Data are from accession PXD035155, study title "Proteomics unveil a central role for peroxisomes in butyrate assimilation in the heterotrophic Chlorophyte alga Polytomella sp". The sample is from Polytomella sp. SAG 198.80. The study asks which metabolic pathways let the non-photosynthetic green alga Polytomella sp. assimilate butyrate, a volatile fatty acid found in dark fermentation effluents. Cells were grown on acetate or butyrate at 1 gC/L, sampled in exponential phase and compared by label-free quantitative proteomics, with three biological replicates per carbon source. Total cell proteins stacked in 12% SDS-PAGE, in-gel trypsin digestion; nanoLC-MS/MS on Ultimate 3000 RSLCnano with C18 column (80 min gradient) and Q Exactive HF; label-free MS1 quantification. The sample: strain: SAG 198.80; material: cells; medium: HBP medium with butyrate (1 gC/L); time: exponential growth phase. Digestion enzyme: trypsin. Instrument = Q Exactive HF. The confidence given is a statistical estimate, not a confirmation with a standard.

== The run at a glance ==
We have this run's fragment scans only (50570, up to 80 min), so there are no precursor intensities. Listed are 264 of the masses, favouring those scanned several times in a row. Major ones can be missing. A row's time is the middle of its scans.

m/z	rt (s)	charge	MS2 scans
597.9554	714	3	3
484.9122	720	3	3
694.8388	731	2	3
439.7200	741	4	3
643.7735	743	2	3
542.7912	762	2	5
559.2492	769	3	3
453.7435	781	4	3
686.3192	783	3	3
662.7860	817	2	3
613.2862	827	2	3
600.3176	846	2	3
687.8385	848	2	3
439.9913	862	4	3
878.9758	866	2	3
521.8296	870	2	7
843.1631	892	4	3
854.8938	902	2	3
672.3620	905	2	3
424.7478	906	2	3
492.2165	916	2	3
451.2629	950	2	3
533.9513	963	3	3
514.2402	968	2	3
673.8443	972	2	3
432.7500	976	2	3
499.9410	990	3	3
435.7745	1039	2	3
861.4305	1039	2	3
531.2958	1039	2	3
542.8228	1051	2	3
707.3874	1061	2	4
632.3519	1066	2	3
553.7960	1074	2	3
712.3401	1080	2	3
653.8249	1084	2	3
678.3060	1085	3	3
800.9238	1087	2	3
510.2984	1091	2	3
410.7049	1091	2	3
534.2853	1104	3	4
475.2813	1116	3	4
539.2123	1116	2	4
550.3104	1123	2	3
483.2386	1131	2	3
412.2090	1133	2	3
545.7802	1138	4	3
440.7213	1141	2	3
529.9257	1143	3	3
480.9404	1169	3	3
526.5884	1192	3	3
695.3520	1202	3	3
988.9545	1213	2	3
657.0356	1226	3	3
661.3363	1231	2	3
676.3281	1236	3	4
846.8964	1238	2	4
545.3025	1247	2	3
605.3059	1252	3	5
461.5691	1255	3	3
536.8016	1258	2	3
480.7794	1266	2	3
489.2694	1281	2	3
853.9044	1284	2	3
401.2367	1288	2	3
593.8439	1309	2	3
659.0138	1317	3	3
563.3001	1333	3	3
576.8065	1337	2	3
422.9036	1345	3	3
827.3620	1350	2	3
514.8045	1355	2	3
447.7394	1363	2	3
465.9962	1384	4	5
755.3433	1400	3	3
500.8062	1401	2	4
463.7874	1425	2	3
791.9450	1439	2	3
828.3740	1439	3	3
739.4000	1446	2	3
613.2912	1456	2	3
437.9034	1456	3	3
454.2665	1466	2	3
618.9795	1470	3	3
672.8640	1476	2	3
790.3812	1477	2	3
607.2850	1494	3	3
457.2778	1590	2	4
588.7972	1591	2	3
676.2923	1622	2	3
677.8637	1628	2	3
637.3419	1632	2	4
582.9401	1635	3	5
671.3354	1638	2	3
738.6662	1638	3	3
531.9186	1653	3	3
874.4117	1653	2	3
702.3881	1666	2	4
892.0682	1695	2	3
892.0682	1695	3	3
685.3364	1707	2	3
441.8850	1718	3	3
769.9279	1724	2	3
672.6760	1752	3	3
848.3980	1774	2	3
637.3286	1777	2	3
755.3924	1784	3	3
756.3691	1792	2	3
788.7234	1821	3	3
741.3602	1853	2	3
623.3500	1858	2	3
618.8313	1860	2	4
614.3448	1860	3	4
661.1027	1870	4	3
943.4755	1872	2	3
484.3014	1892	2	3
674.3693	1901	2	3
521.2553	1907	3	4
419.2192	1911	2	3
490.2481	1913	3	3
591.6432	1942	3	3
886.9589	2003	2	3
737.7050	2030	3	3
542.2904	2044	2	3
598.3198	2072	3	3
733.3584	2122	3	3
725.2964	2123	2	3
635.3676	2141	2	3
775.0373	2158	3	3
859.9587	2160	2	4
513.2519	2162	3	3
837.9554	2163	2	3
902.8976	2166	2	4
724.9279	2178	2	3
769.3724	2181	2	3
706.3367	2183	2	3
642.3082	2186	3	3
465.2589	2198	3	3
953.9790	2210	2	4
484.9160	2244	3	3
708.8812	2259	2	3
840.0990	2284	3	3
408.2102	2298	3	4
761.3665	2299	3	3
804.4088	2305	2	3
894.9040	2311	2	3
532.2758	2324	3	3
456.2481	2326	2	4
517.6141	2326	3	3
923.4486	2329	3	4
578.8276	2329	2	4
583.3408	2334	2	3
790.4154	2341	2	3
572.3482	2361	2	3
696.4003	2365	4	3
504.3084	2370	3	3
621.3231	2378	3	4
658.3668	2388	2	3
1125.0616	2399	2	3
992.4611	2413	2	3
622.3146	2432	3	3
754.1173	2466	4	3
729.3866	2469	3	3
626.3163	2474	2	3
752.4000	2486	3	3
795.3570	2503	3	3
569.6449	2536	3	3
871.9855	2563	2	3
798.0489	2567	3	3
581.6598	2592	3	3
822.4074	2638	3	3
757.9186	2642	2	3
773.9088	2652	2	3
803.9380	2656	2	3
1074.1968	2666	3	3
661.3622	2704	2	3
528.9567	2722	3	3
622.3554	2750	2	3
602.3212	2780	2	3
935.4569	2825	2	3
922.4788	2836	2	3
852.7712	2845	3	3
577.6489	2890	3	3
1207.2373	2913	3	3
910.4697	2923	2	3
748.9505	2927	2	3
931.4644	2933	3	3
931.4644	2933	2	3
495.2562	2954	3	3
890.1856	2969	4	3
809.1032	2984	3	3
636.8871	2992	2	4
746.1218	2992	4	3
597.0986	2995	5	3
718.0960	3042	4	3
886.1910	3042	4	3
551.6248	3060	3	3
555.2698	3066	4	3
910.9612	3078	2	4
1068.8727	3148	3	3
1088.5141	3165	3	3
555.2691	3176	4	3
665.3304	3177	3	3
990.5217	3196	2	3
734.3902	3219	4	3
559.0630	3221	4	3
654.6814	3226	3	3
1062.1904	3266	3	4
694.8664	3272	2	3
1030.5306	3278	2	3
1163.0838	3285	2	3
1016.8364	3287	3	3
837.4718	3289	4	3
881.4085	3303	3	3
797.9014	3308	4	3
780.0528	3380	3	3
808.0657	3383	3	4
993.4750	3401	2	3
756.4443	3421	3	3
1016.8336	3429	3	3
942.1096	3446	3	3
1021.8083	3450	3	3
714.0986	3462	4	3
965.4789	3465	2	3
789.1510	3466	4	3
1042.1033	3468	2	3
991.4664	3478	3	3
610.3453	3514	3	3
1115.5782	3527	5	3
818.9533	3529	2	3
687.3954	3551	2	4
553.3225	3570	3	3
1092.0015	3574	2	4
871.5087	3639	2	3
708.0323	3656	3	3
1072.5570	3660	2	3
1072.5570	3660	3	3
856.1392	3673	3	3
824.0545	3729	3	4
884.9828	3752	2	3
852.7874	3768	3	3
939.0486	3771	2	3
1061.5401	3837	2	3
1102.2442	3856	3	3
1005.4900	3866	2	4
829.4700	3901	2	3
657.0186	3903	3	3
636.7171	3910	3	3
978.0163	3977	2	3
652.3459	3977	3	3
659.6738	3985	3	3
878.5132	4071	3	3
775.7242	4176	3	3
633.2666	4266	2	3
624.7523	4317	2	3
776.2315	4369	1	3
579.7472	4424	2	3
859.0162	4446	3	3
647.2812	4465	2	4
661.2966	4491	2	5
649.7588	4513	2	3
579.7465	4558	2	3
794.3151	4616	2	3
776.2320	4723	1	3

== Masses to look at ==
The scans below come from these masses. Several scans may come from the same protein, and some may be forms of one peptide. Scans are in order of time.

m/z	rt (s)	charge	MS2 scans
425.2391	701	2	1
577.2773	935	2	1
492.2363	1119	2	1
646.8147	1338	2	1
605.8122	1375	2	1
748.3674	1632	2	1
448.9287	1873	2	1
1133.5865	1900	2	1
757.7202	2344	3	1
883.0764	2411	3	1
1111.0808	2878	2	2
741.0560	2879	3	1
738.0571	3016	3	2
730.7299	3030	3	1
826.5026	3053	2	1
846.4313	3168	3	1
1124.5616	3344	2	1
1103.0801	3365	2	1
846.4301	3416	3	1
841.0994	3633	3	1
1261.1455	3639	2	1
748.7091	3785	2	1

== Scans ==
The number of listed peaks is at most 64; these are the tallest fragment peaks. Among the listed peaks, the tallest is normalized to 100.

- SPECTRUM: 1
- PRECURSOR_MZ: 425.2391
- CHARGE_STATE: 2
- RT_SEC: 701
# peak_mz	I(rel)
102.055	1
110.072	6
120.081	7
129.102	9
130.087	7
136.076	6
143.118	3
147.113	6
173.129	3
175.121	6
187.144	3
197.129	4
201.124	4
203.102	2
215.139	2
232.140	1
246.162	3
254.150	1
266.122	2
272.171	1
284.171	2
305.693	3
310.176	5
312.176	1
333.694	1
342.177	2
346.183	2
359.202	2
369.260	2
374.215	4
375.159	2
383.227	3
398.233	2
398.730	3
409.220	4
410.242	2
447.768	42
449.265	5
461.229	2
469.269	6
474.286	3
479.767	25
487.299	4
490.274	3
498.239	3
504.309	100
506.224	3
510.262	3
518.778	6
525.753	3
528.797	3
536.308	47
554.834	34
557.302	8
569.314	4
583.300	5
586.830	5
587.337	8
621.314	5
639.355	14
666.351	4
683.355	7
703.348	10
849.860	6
Leading candidate: none found

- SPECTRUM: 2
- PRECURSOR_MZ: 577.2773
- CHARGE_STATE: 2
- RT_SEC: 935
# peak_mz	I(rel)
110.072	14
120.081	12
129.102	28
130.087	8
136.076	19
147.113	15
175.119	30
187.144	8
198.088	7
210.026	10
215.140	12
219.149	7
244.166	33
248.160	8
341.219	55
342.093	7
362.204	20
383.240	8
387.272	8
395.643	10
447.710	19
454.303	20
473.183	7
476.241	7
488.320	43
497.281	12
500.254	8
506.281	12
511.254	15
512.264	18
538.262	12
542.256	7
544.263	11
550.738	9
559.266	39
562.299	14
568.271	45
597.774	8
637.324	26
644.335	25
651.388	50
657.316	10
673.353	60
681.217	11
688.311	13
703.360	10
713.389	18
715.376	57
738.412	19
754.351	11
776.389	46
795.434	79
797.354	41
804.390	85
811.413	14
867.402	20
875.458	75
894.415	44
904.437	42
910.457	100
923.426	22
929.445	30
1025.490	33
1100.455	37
Leading candidate: QDDGSYTLVR
Probability correct: 0.99
Protein: Arginine deiminase (PPAR00522_LOCUS5458, A0A7S0UQV8, Polytomella parva)
Identified fragments: 910.457 [y(8)] | 795.434 [y(7)] | 651.388 [y(5)] | 568.271 [p-H2O++] | 488.320 [y(4)] | 1025.490 [y(9)] | 175.119 [y(1)] | 136.076 [imm. Y] | 738.412 [y(6)] | 387.272 [y(3)] | 342.093 [b(3)-NH3]

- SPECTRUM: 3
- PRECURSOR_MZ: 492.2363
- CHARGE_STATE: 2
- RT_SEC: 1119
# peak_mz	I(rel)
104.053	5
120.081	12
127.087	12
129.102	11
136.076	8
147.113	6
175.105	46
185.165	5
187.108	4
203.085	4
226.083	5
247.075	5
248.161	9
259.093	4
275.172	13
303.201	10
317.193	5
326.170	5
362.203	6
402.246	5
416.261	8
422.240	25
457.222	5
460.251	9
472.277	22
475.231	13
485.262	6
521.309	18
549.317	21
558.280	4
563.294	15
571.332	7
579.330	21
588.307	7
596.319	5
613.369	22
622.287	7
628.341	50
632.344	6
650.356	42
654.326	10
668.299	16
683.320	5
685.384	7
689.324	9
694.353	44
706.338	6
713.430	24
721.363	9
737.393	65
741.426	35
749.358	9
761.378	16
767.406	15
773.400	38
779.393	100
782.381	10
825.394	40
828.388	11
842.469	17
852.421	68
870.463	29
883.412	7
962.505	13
Leading candidate: MDSTFLNR
Probability correct: 0.99
Protein: ABC superfamily ATPase (A6XGR7, Polytomella parva)
Identified fragments: 852.421 [y(7)] | 737.393 [y(6)] | 650.356 [y(5)] | 549.317 [y(4)] | 120.081 [imm. F] | 632.344 [y(5)-H2O] | 104.053 [imm. M] | 402.246 [y(3)] | 247.075 [b(2)]

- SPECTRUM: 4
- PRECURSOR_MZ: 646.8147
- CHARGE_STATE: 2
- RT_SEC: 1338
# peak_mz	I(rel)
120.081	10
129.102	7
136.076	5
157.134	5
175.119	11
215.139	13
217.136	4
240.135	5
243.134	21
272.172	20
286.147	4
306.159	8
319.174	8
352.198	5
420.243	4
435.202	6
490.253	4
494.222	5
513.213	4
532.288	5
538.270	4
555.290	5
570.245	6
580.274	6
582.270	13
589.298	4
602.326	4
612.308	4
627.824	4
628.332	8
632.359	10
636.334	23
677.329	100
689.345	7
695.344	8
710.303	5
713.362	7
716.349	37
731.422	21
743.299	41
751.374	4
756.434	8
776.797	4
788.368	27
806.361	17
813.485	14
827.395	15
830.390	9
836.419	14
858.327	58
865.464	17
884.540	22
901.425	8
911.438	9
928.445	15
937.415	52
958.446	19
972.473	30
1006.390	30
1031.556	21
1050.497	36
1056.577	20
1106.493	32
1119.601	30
Leading candidate: LEIMEPC(cam)SSVK
Probability correct: 0.99
Protein: Cysteine synthase (A6XGU9, Polytomella parva)
Identified fragments: 677.329 [y(6)] | 937.415 [y(8)] | 1050.497 [y(9)] | 788.368 [y(7)-H2O] | 243.134 [b(2)] | 806.361 [y(7)] | 215.139 [a(2)] | 695.344 [b(6)-H2O] | 713.362 [b(6)] | 129.102 [y(1)-H2O] | 580.274 [y(5)] | 420.243 [y(4)]

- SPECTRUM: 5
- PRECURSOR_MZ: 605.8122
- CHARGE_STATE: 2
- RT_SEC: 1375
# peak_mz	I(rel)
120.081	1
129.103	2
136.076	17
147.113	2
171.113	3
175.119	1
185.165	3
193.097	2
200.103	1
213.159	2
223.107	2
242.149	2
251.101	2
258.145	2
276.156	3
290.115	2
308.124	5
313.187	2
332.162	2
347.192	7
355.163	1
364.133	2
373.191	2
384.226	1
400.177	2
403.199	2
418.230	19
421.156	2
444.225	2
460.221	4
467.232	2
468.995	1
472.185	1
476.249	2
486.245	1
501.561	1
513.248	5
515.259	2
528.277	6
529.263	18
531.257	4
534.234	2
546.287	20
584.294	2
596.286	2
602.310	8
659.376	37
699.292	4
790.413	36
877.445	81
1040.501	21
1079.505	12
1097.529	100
Leading candidate: IGYSMIQAAEK
Probability correct: 0.99
Protein: Cysteine synthase (A6XGU9, Polytomella parva)
Identified fragments: 1097.529 [y(10)] | 877.445 [y(8)] | 659.376 [y(6)] | 790.413 [y(7)] | 1040.501 [y(9)] | 546.287 [y(5)] | 418.230 [y(4)] | 529.263 [y(5)-NH3] | 136.076 [imm. Y] | 347.192 [y(3)] | 528.277 [y(5)-H2O] | 308.124 [GYS internal] | 460.221 [SMIQ internal] | 171.113 [b(2)] | 276.156 [y(2)] | 290.115 [GYS-H2O internal] | 129.103 [y(1)-H2O] | 332.162 [SMI internal] | 242.149 [IQ internal] | 258.145 [y(2)-H2O] | 534.234 [b(5)-H2O] | 313.187 [IQA internal] | 373.191 [MIQ internal] | 147.113 [y(1)] | 223.107 [YS-CO internal] | 444.225 [MIQA internal] | 403.199 [b(4)-H2O] | 251.101 [YS internal] | 200.103 [QA internal] | 384.226 [IQAA internal]

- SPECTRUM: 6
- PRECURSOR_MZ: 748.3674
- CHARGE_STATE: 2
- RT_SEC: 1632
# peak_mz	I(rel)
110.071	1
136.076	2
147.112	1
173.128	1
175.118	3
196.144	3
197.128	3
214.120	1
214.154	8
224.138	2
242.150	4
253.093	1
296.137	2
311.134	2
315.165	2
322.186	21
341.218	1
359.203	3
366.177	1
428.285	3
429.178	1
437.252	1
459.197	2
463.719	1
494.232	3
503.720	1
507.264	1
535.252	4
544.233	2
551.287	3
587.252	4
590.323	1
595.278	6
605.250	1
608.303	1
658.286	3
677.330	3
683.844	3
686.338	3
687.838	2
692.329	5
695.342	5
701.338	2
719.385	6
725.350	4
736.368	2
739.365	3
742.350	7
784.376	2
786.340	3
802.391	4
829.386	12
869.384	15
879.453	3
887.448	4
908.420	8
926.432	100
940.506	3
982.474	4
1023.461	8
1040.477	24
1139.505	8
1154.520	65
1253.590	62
Leading candidate: QIVNNPSFTGDFR as its M+1 isotope
Probability correct: 0.99
Protein: Arginine deiminase (PPAR00522_LOCUS5458, A0A7S0UQV8, Polytomella parva)
Identified fragments: 926.432 [y(8)] | 1154.520 [y(10)] | 1253.590 [y(11)] | 1040.477 [y(9)] | 322.186 [y(2)] | 829.386 [y(7)] | 1023.461 [y(9)-NH3] | 214.154 [a(2)] | 908.420 [y(8)-H2O] | 742.350 [y(6)] | 595.278 [y(5)] | 242.150 [b(2)] | 551.287 [b(5)-H2O] | 494.232 [y(4)] | 739.365 [p-NH3++] | 175.118 [y(1)] | 683.844 [y(12)++] | 224.138 [b(2)-H2O] | 736.368 [b(7)-NH3] | 437.252 [b(4)-H2O] | 341.218 [b(3)] | 463.719 [y(8)++] | 214.120 [VN internal]

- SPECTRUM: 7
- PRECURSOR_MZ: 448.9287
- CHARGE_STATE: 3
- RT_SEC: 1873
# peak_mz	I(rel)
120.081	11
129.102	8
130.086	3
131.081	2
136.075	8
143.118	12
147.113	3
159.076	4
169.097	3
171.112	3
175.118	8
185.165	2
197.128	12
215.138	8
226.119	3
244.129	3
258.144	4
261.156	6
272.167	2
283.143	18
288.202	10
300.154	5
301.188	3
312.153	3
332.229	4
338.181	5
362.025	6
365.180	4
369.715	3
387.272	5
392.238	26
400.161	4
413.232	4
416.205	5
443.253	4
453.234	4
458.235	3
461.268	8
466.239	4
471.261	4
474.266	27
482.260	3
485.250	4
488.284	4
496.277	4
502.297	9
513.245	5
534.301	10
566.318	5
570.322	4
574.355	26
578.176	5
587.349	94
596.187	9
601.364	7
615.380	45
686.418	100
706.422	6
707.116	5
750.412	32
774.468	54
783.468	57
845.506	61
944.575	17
Leading candidate: EISAVASILEGKK
Probability correct: 0.99
Protein: Arginine deiminase (PPAR00522_LOCUS5458, A0A7S0UQV8, Polytomella parva)
Identified fragments: 845.506 [y(8)] | 774.468 [y(7)] | 574.355 [y(5)] | 944.575 [y(9)] | 461.268 [y(4)] | 129.102 [y(1)-H2O] | 215.138 [a(2)] | 300.154 [LEG internal] | 258.144 [SAV internal] | 443.253 [p-NH3+++] | 332.229 [y(3)] | 147.113 [y(1)] | 482.260 [b(5)-H2O] | 312.153 [b(3)-H2O] | 130.086 [y(1)-NH3]

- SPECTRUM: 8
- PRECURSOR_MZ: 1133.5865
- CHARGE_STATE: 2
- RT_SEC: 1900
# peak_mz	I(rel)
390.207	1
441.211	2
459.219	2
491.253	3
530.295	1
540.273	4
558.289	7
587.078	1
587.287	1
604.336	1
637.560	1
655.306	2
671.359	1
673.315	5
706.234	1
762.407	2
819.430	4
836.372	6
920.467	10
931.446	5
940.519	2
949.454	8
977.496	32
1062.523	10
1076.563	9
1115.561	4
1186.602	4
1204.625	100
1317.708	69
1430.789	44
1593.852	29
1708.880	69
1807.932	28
Leading candidate: GTDGKVDYLIAGVGTGGTITGTGR
Probability correct: 0.99
Protein: Cysteine synthase (A6XGU9, Polytomella parva)
Identified fragments: 1204.625 [y(14)] | 1317.708 [y(15)] | 1708.880 [y(18)] | 1430.789 [y(16)] | 977.496 [y(11)] | 1593.852 [y(17)] | 1807.932 [y(19)] | 920.467 [y(10)] | 1076.563 [y(12)] | 949.454 [b(9)] | 558.289 [b(6)] | 836.372 [b(8)] | 673.315 [b(7)] | 931.446 [b(9)-H2O] | 819.430 [y(9)] | 1115.561 [b(11)-H2O] | 540.273 [b(6)-H2O] | 1186.602 [y(14)-H2O] | 491.253 [y(5)] | 459.219 [b(5)] | 762.407 [y(8)] | 655.306 [b(7)-H2O] | 441.211 [b(5)-H2O] | 530.295 [a(6)] | 390.207 [y(4)] | 604.336 [y(6)] | 587.287 [b(12)-NH3++]

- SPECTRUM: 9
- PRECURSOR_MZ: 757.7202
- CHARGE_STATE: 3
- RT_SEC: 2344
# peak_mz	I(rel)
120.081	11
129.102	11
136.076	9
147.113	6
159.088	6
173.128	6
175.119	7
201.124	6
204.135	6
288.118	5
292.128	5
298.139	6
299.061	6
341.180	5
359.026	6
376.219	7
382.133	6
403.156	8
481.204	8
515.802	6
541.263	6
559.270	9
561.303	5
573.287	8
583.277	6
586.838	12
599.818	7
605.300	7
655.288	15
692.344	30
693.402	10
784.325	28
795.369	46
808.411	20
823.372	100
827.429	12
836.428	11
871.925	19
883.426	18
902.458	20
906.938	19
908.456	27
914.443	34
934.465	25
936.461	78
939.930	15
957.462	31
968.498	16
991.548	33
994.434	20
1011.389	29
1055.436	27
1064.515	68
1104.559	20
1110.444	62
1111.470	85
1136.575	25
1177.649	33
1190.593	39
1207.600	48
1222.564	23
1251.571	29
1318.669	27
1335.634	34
Leading candidate: DRIGYSMIQAAEKDGFITAGK
Probability correct: 0.99
Protein: Cysteine synthase (A6XGU9, Polytomella parva)
Identified fragments: 823.372 [b(7)] | 936.461 [b(8)] | 1064.515 [b(9)] | 1190.593 [y(12)-NH3] | 1335.634 [b(12)] | 692.344 [b(6)] | 1318.669 [y(13)-NH3] | 1136.575 [y(11)] | 808.411 [y(8)] | 906.938 [y(17)-NH3++] | 883.426 [b(16)-NH3++] | 129.102 [y(1)-H2O] | 120.081 [imm. F] | 693.402 [y(7)] | 136.076 [imm. Y] | 559.270 [b(10)-H2O++] | 376.219 [y(4)] | 605.300 [b(5)] | 147.113 [y(1)] | 204.135 [y(2)]

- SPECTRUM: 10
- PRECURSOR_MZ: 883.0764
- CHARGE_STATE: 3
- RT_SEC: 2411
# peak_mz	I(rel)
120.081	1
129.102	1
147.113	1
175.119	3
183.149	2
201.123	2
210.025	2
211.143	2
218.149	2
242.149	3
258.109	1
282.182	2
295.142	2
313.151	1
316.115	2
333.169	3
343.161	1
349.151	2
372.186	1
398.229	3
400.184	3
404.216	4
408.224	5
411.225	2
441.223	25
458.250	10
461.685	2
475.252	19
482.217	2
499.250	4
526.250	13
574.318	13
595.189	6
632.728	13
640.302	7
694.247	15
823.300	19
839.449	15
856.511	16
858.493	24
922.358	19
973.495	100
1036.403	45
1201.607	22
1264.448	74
Leading candidate: no confident match

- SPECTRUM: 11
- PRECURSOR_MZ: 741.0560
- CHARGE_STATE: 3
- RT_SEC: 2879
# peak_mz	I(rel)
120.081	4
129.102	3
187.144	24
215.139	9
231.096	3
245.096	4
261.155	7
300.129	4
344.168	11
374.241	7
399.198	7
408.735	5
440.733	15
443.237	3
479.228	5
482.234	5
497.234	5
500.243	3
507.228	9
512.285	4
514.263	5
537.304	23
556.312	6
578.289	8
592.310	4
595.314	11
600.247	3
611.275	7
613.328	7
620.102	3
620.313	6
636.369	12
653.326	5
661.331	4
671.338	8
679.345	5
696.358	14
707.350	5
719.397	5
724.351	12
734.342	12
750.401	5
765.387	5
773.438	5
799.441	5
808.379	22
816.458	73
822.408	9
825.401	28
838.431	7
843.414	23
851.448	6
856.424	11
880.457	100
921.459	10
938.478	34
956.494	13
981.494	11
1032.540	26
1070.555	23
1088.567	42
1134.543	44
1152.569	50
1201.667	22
Leading candidate: TIANNVTELIGNTPM(ox)VYLNK
Probability correct: 0.98
Protein: Cysteine synthase (A6XGU9, Polytomella parva)
Identified fragments: 880.457 [y(7)] | 816.458 [y(7)-CH4SO] | 1152.569 [y(10)] | 1088.567 [y(10)-CH4SO] | 825.401 [b(8)-H2O] | 187.144 [a(2)] | 537.304 [y(4)] | 843.414 [b(8)] | 440.733 [y(7)++] | 696.358 [b(7)-H2O] | 956.494 [b(9)] | 636.369 [y(5)] | 981.494 [y(8)] | 595.314 [b(6)-H2O] | 215.139 [b(2)] | 507.228 [PM(ox)VY internal] | 613.328 [b(6)] | 261.155 [y(2)] | 399.198 [ANNV internal] | 374.241 [y(3)] | 620.313 [PM(ox)VYL internal] | 497.234 [b(5)-NH3] | 408.735 [y(7)-CH4SO++] | 514.263 [b(5)] | 300.129 [ANN internal] | 245.096 [PM(ox) internal] | 231.096 [TE internal] | 129.102 [y(1)-H2O]

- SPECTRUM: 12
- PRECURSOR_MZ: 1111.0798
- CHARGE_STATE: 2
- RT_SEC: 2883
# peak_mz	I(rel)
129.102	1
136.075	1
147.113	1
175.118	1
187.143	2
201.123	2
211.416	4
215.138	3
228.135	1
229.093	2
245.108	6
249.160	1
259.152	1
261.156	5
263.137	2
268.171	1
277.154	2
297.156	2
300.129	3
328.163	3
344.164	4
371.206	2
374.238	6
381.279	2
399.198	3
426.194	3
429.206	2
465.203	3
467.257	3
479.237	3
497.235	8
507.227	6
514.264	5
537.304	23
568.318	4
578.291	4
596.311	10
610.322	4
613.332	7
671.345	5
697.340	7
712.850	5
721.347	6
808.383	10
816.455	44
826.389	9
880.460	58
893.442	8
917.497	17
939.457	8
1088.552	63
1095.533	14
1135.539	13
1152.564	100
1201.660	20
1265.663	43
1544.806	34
The same neutral mass as scan 11, in a different charge state and at about the same time. Shared peaks include scan 11's b(2), b(5), b(6), y(2), y(3), y(4), y(7) and y(10).
Leading candidate: TIANNVTELIGNTPM(ox)VYLNK
Probability correct: 0.98
Protein: Cysteine synthase (A6XGU9, Polytomella parva)
Identified fragments: 1152.564 [y(10)] | 880.460 [y(7)] | 1265.663 [y(11)] | 537.304 [y(4)] | 1201.660 [y(11)-CH4SO] | 1095.533 [y(9)] | 1135.539 [y(10)-NH3] | 596.311 [b(6)-NH3] | 826.389 [b(8)-NH3] | 497.235 [b(5)-NH3] | 613.332 [b(6)] | 697.340 [b(7)-NH3] | 374.238 [y(3)] | 507.227 [PM(ox)VY internal] | 514.264 [b(5)] | 261.156 [y(2)] | 344.164 [PM(ox)V internal] | 328.163 [NNV internal] | 300.129 [ANN internal] | 399.198 [ANNV internal] | 215.138 [b(2)] | 187.143 [a(2)] | 429.206 [NNVT internal] | 201.123 [VT internal] | 277.154 [YL internal] | 229.093 [NN internal] | 263.137 [VY internal] | 129.102 [y(1)-H2O] | 136.075 [imm. Y] | 228.135 [LN internal] | 249.160 [YL-CO internal] | 147.113 [y(1)]

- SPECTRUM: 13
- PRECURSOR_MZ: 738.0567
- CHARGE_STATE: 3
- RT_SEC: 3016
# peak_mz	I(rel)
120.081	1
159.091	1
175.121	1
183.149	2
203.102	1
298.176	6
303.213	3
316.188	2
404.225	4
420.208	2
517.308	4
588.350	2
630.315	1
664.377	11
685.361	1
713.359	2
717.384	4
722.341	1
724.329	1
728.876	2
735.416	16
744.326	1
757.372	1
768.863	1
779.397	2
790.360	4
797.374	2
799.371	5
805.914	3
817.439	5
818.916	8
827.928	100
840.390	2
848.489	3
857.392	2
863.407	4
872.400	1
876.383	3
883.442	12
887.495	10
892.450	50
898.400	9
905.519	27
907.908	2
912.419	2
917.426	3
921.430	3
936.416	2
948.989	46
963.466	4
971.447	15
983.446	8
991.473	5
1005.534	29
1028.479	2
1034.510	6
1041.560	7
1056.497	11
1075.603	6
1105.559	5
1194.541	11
Leading candidate: unknown

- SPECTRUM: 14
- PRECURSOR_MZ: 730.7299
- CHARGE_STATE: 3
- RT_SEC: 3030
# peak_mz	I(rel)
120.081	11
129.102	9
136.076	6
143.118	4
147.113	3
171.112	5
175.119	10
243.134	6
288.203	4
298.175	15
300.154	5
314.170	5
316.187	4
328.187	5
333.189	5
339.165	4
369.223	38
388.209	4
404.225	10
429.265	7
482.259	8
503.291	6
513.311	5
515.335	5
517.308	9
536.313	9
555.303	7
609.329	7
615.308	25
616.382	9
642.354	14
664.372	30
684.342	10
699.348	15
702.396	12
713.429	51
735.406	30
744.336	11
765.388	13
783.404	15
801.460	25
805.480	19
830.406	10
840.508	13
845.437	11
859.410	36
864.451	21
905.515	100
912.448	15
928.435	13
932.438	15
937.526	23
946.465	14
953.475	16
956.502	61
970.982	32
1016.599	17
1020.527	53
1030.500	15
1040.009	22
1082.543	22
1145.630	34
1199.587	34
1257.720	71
Leading candidate: TTLIEPTSGNTGIGLAFIAASR
Probability correct: 0.90
Protein: Cysteine synthase (A6XGU9, Polytomella parva)
Identified fragments: 905.515 [y(9)] | 664.372 [y(6)] | 735.406 [y(7)] | 298.175 [b(3)-H2O] | 120.081 [imm. F] | 404.225 [y(4)] | 175.119 [y(1)] | 517.308 [y(5)] | 429.265 [b(4)] | 333.189 [y(3)] | 316.187 [b(3)]

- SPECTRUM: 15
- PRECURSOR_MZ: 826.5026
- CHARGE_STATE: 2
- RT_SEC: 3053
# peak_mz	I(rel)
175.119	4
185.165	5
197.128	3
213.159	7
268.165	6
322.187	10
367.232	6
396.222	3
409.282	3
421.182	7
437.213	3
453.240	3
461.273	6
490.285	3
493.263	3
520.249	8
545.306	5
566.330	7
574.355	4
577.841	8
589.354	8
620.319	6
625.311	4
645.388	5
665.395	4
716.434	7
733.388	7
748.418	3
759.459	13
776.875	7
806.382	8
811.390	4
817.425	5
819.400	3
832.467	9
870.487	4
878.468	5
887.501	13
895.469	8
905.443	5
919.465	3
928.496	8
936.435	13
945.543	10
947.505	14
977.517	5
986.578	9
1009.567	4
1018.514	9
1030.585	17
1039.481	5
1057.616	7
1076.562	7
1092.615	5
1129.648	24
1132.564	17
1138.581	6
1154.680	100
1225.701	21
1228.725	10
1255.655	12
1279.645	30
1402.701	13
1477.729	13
Leading candidate: LVLTAPAVQGIVTELK
Probability correct: 0.99
Protein: Large ribosomal subunit protein uL4m (PPAR00522_LOCUS1168, A0A7S0UN74, Polytomella parva)
Identified fragments: 1154.680 [y(11)] | 1225.701 [y(12)] | 759.459 [y(7)] | 986.578 [y(9)] | 577.841 [y(11)++] | 589.354 [y(5)] | 213.159 [b(2)] | 566.330 [PAVQGI internal] | 1057.616 [y(10)] | 268.165 [PAV internal] | 185.165 [a(2)] | 870.487 [y(8)-NH3] | 396.222 [PAVQ internal] | 490.285 [y(4)] | 409.282 [b(4)-H2O]

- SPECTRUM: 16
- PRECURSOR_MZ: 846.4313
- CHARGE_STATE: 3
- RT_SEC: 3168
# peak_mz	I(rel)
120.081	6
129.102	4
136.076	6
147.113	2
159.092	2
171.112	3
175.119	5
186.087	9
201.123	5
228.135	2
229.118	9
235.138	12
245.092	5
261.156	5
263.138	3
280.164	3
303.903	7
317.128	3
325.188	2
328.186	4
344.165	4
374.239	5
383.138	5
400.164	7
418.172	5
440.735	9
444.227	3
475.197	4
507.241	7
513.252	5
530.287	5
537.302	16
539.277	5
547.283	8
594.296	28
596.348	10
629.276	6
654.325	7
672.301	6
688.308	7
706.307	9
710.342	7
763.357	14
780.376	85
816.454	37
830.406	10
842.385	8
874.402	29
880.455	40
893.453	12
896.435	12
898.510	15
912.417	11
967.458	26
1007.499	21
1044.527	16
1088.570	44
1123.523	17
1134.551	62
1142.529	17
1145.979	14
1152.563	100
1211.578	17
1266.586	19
Relative to scan 11, the neutral mass is about 316.13 Da heavier. Recurring here: scan 11's y(2), y(3), y(4), y(7), y(7)++ and y(10).
Leading candidate: ANMTIANNVTELIGNTPM(ox)VYLNK
Probability correct: 0.90
Protein: Cysteine synthase (A6XGU9, Polytomella parva)
Identified fragments: 1152.563 [y(10)] | 1134.551 [y(10)-H2O] | 1088.570 [y(10)-CH4SO] | 880.455 [y(7)] | 1142.529 [b(11)-NH3] | 537.302 [y(4)] | 912.417 [b(9)-NH3] | 186.087 [b(2)] | 440.735 [y(7)++] | 400.164 [b(4)-H2O] | 136.076 [imm. Y] | 513.252 [b(5)-H2O] | 261.156 [y(2)] | 418.172 [b(4)] | 374.239 [y(3)] | 539.277 [y(9)-H2O++] | 129.102 [y(1)-H2O] | 344.165 [PM(ox)V internal] | 317.128 [b(3)] | 147.113 [y(1)]

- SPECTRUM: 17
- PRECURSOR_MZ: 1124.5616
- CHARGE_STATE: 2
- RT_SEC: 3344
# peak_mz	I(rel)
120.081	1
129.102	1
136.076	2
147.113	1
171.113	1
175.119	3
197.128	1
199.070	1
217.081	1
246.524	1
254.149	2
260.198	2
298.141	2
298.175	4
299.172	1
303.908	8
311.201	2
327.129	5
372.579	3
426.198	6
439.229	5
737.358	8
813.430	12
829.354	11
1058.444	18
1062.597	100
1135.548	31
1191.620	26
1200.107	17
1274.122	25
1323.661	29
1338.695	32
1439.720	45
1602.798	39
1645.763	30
Leading candidate: DTGLTASYTFEPLSNLVYTR
Probability correct: 0.90
Protein: Arginine deiminase (PPAR00522_LOCUS5458, A0A7S0UQV8, Polytomella parva)
Identified fragments: 1062.597 [y(9)] | 1439.720 [y(12)] | 1602.798 [y(13)] | 1338.695 [y(11)] | 1191.620 [y(10)] | 439.229 [y(3)] | 298.175 [PLS internal] | 175.119 [y(1)] | 136.076 [imm. Y] | 171.113 [GL internal] | 199.070 [b(2)-H2O] | 217.081 [b(2)] | 120.081 [imm. F]

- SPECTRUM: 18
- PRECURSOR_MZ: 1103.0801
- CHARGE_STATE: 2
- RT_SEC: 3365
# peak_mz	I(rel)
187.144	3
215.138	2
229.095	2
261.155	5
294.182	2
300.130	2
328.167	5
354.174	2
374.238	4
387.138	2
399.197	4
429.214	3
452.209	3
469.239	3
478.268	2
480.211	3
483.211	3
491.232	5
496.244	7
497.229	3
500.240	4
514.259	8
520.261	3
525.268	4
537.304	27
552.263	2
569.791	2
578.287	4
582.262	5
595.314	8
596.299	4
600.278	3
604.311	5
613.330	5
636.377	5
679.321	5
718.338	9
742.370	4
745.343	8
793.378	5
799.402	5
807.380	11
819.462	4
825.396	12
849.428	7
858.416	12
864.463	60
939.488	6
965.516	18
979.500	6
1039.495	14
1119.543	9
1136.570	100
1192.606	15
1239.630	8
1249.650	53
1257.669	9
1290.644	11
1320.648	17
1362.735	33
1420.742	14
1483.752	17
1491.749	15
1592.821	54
Against scan 12, the neutral mass is about 16.00 Da lighter. The peaks in common include scan 12's b(2), b(5), b(6), y(2), y(3) and y(4). Shifted by that mass: scan 12's y(7) to 864.463, y(10) to 1136.570, y(11) to 1249.650.
Leading candidate: TIANNVTELIGNTPMVYLNK
Probability correct: 0.99
Protein: Cysteine synthase (A6XGU9, Polytomella parva)
Identified fragments: 1136.570 [y(10)] | 864.463 [y(7)] | 1592.821 [y(14)] | 1249.650 [y(11)] | 1362.735 [y(12)] | 537.304 [y(4)] | 965.516 [y(8)] | 1420.742 [b(14)-H2O] | 825.396 [b(8)-H2O] | 1119.543 [y(10)-NH3] | 514.259 [b(5)] | 595.314 [b(6)-H2O] | 496.244 [b(5)-H2O] | 939.488 [b(9)-NH3] | 491.232 [PMVY internal] | 636.377 [y(5)] | 604.311 [PMVYL internal] | 328.167 [PMV internal] | 261.155 [y(2)] | 613.330 [b(6)] | 374.238 [y(3)] | 399.197 [ANNV internal] | 596.299 [b(6)-NH3] | 497.229 [b(5)-NH3] | 187.144 [a(2)] | 429.214 [TPMV internal] | 300.130 [ANN internal] | 215.138 [b(2)]

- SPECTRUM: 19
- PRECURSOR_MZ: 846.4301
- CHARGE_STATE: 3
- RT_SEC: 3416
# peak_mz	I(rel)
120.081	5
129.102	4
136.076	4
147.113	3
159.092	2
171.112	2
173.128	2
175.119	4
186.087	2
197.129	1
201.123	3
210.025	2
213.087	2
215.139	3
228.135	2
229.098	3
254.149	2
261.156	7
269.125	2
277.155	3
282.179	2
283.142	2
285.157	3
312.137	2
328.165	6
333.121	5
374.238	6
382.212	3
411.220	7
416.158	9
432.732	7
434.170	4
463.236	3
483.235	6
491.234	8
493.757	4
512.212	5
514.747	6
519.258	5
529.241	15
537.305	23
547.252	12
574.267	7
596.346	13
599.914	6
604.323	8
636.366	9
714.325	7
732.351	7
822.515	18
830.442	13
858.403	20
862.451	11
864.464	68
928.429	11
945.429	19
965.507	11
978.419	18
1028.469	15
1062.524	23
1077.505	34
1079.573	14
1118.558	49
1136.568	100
Same precursor as scan 16, but 4 min later. A modification may sit on another residue here, which would move the fragments between the two sites. Shared peaks include that scan's b(2), y(1), y(2), y(3) and y(4).
Leading candidate: ANM(ox)TIANNVTELIGNTPMVYLNK
Probability correct: 0.99
Protein: Cysteine synthase (A6XGU9, Polytomella parva)
Identified fragments: 1136.568 [y(10)] | 864.464 [y(7)] | 1118.558 [y(10)-H2O] | 537.305 [y(4)] | 1062.524 [y(9)-NH3] | 945.429 [b(9)] | 1028.469 [b(10)-H2O] | 529.241 [b(5)-H2O] | 547.252 [b(5)] | 965.507 [y(8)] | 928.429 [b(9)-NH3] | 416.158 [b(4)-H2O] | 636.366 [y(5)] | 491.234 [PMVY internal] | 714.325 [b(7)-H2O] | 261.156 [y(2)] | 432.732 [y(7)++] | 374.238 [y(3)] | 328.165 [PMV internal] | 333.121 [b(3)] | 519.258 [a(5)] | 434.170 [b(4)] | 136.076 [imm. Y] | 129.102 [y(1)-H2O] | 229.098 [PM internal] | 215.139 [TI internal] | 147.113 [y(1)] | 277.155 [YL internal] | 285.157 [IGN internal] | 201.123 [VT internal] | 228.135 [LN internal] | 186.087 [b(2)] | 171.112 [IG internal] | 269.125 [b(3)-CH4SO] | 173.128 [VT-CO internal] | 197.129 [TI-H2O internal]

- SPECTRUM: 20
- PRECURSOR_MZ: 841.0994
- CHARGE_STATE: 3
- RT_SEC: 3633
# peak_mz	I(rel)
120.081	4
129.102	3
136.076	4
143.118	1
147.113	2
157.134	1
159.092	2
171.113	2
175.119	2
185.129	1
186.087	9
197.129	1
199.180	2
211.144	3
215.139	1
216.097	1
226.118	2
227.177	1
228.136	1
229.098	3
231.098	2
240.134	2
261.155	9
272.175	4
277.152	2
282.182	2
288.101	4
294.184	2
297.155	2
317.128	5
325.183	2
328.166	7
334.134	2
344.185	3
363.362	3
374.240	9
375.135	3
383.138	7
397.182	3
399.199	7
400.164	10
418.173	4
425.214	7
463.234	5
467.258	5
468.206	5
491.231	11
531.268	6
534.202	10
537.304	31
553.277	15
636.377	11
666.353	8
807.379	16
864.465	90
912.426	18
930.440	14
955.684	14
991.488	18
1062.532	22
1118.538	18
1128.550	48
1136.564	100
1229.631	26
Compared with scan 19, the neutral mass is about 15.99 Da lighter. Shared peaks include that scan's b(2), y(1), y(2), y(3), y(4), y(5) and y(7). Moved by the same mass: scan 19's b(3) to 317.128, b(4) to 418.173.
Leading candidate: ANMTIANNVTELIGNTPMVYLNK
Probability correct: 0.99
Protein: Cysteine synthase (A6XGU9, Polytomella parva)
Identified fragments: 864.465 [y(7)] | 537.304 [y(4)] | 1062.532 [y(9)-NH3] | 912.426 [b(9)-NH3] | 491.231 [PMVY internal] | 636.377 [y(5)] | 400.164 [b(4)-H2O] | 261.155 [y(2)] | 186.087 [b(2)] | 374.240 [y(3)] | 328.166 [PMV internal] | 399.199 [ANNV internal] | 317.128 [b(3)] | 418.173 [b(4)] | 136.076 [imm. Y] | 129.102 [y(1)-H2O] | 344.185 [TEL internal] | 147.113 [y(1)] | 231.098 [TE internal] | 199.180 [LI-CO internal] | 171.113 [IG internal] | 157.134 [IA-CO internal] | 197.129 [TI-H2O internal] | 185.129 [IA internal] | 216.097 [NT internal] | 228.136 [LN internal] | 143.118 [IG-CO internal] | 227.177 [LI internal] | 215.139 [TI internal]

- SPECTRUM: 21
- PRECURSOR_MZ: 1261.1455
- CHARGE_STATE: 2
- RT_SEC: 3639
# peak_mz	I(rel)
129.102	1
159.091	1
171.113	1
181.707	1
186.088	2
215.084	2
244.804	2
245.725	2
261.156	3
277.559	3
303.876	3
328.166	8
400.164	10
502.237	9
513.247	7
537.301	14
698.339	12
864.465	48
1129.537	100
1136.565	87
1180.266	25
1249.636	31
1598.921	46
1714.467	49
The same neutral mass as scan 20, at another charge and at about the same time. Shared peaks include scan 20's b(2), y(2), y(4) and y(7).
Leading candidate: ANMTIANNVTELIGNTPMVYLNK
Probability correct: 0.90
Protein: Cysteine synthase (A6XGU9, Polytomella parva)
Identified fragments: 1136.565 [y(10)] | 864.465 [y(7)] | 1249.636 [y(11)] | 537.301 [y(4)] | 698.339 [b(7)-H2O] | 400.164 [b(4)-H2O] | 328.166 [PMV internal] | 513.247 [b(5)-H2O] | 261.156 [y(2)] | 186.088 [b(2)] | 171.113 [IG internal] | 129.102 [y(1)-H2O]

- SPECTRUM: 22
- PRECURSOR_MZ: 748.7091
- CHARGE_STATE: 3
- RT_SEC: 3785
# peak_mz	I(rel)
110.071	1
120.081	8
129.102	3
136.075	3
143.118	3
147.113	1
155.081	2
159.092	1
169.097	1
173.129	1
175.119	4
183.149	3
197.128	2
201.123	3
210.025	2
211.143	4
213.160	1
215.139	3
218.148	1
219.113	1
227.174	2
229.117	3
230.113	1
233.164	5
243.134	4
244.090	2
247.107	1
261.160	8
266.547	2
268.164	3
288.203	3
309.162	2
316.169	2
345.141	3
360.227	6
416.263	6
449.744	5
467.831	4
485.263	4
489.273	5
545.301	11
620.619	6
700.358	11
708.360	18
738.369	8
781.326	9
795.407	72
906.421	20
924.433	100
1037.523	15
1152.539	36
Leading candidate: LFVLENFTQDIESYEQLR
Probability correct: 0.99
Protein: Large ribosomal subunit protein uL4m (PPAR00522_LOCUS1168, A0A7S0UN74, Polytomella parva)
Identified fragments: 924.433 [y(7)] | 795.407 [y(6)] | 1152.539 [y(9)] | 906.421 [y(7)-H2O] | 708.360 [y(5)] | 1037.523 [y(8)] | 545.301 [y(4)] | 120.081 [imm. F] | 261.160 [b(2)] | 360.227 [b(3)] | 416.263 [y(3)] | 233.164 [a(2)] | 489.273 [FVLE internal] | 243.134 [LE internal] | 175.119 [y(1)] | 345.141 [TQD internal] | 288.203 [y(2)] | 136.075 [imm. Y] | 229.117 [DI internal] | 201.123 [DI-CO internal] | 215.139 [LE-CO internal] | 244.090 [EN internal] | 230.113 [TQ internal] | 213.160 [VL internal]

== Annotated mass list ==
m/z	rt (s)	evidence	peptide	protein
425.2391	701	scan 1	unlabelled	-
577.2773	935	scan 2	QDDGSYTLVR	Arginine deiminase (A0A7S0UQV8)
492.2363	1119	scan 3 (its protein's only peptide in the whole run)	MDSTFLNR	ABC superfamily ATPase (A6XGR7) (rests on one peptide)
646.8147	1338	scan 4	LEIMEPC(cam)SSVK	Cysteine synthase (A6XGU9)
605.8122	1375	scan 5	IGYSMIQAAEK	Cysteine synthase (A6XGU9)
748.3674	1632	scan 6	QIVNNPSFTGDFR as its M+1 isotope	Arginine deiminase (A0A7S0UQV8)
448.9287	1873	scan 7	EISAVASILEGKK	Arginine deiminase (A0A7S0UQV8)
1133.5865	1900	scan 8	GTDGKVDYLIAGVGTGGTITGTGR	Cysteine synthase (A6XGU9)
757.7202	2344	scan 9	DRIGYSMIQAAEKDGFITAGK	Cysteine synthase (A6XGU9)
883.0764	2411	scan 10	unlabelled	-
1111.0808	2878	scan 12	TIANNVTELIGNTPM(ox)VYLNK	Cysteine synthase (A6XGU9)
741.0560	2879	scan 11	TIANNVTELIGNTPM(ox)VYLNK	Cysteine synthase (A6XGU9)
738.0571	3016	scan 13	unlabelled	-
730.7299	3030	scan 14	TTLIEPTSGNTGIGLAFIAASR	Cysteine synthase (A6XGU9)
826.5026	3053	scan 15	LVLTAPAVQGIVTELK	Large ribosomal subunit protein uL4m (A0A7S0UN74)
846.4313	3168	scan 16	ANMTIANNVTELIGNTPM(ox)VYLNK	Cysteine synthase (A6XGU9)
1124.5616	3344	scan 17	DTGLTASYTFEPLSNLVYTR	Arginine deiminase (A0A7S0UQV8)
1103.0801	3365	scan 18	TIANNVTELIGNTPMVYLNK	Cysteine synthase (A6XGU9)
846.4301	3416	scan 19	ANM(ox)TIANNVTELIGNTPMVYLNK	Cysteine synthase (A6XGU9)
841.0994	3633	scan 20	ANMTIANNVTELIGNTPMVYLNK	Cysteine synthase (A6XGU9)
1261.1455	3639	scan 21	ANMTIANNVTELIGNTPMVYLNK	Cysteine synthase (A6XGU9)
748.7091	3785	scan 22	LFVLENFTQDIESYEQLR	Large ribosomal subunit protein uL4m (A0A7S0UN74)

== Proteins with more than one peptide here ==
- Scans 2, 6, 7 and 17: 4 peptides of Arginine deiminase (PPAR00522_LOCUS5458, A0A7S0UQV8, Polytomella parva). These scans cover residues 31-43, 190-209, 348-357 and 406-418 of its 453 residues.
- Scans 4, 5, 8, 9, 11, 12, 14, 16, 18, 19, 20 and 21: 7 peptides of Cysteine synthase (A6XGU9, Polytomella parva). These scans cover residues 12-34, 47-100 and 179-202 of its 203 residues.
- Scans 15 and 22: 2 peptides of Large ribosomal subunit protein uL4m (PPAR00522_LOCUS1168, A0A7S0UN74, Polytomella parva). These scans cover residues 215-232 and 293-308 of its 338 residues.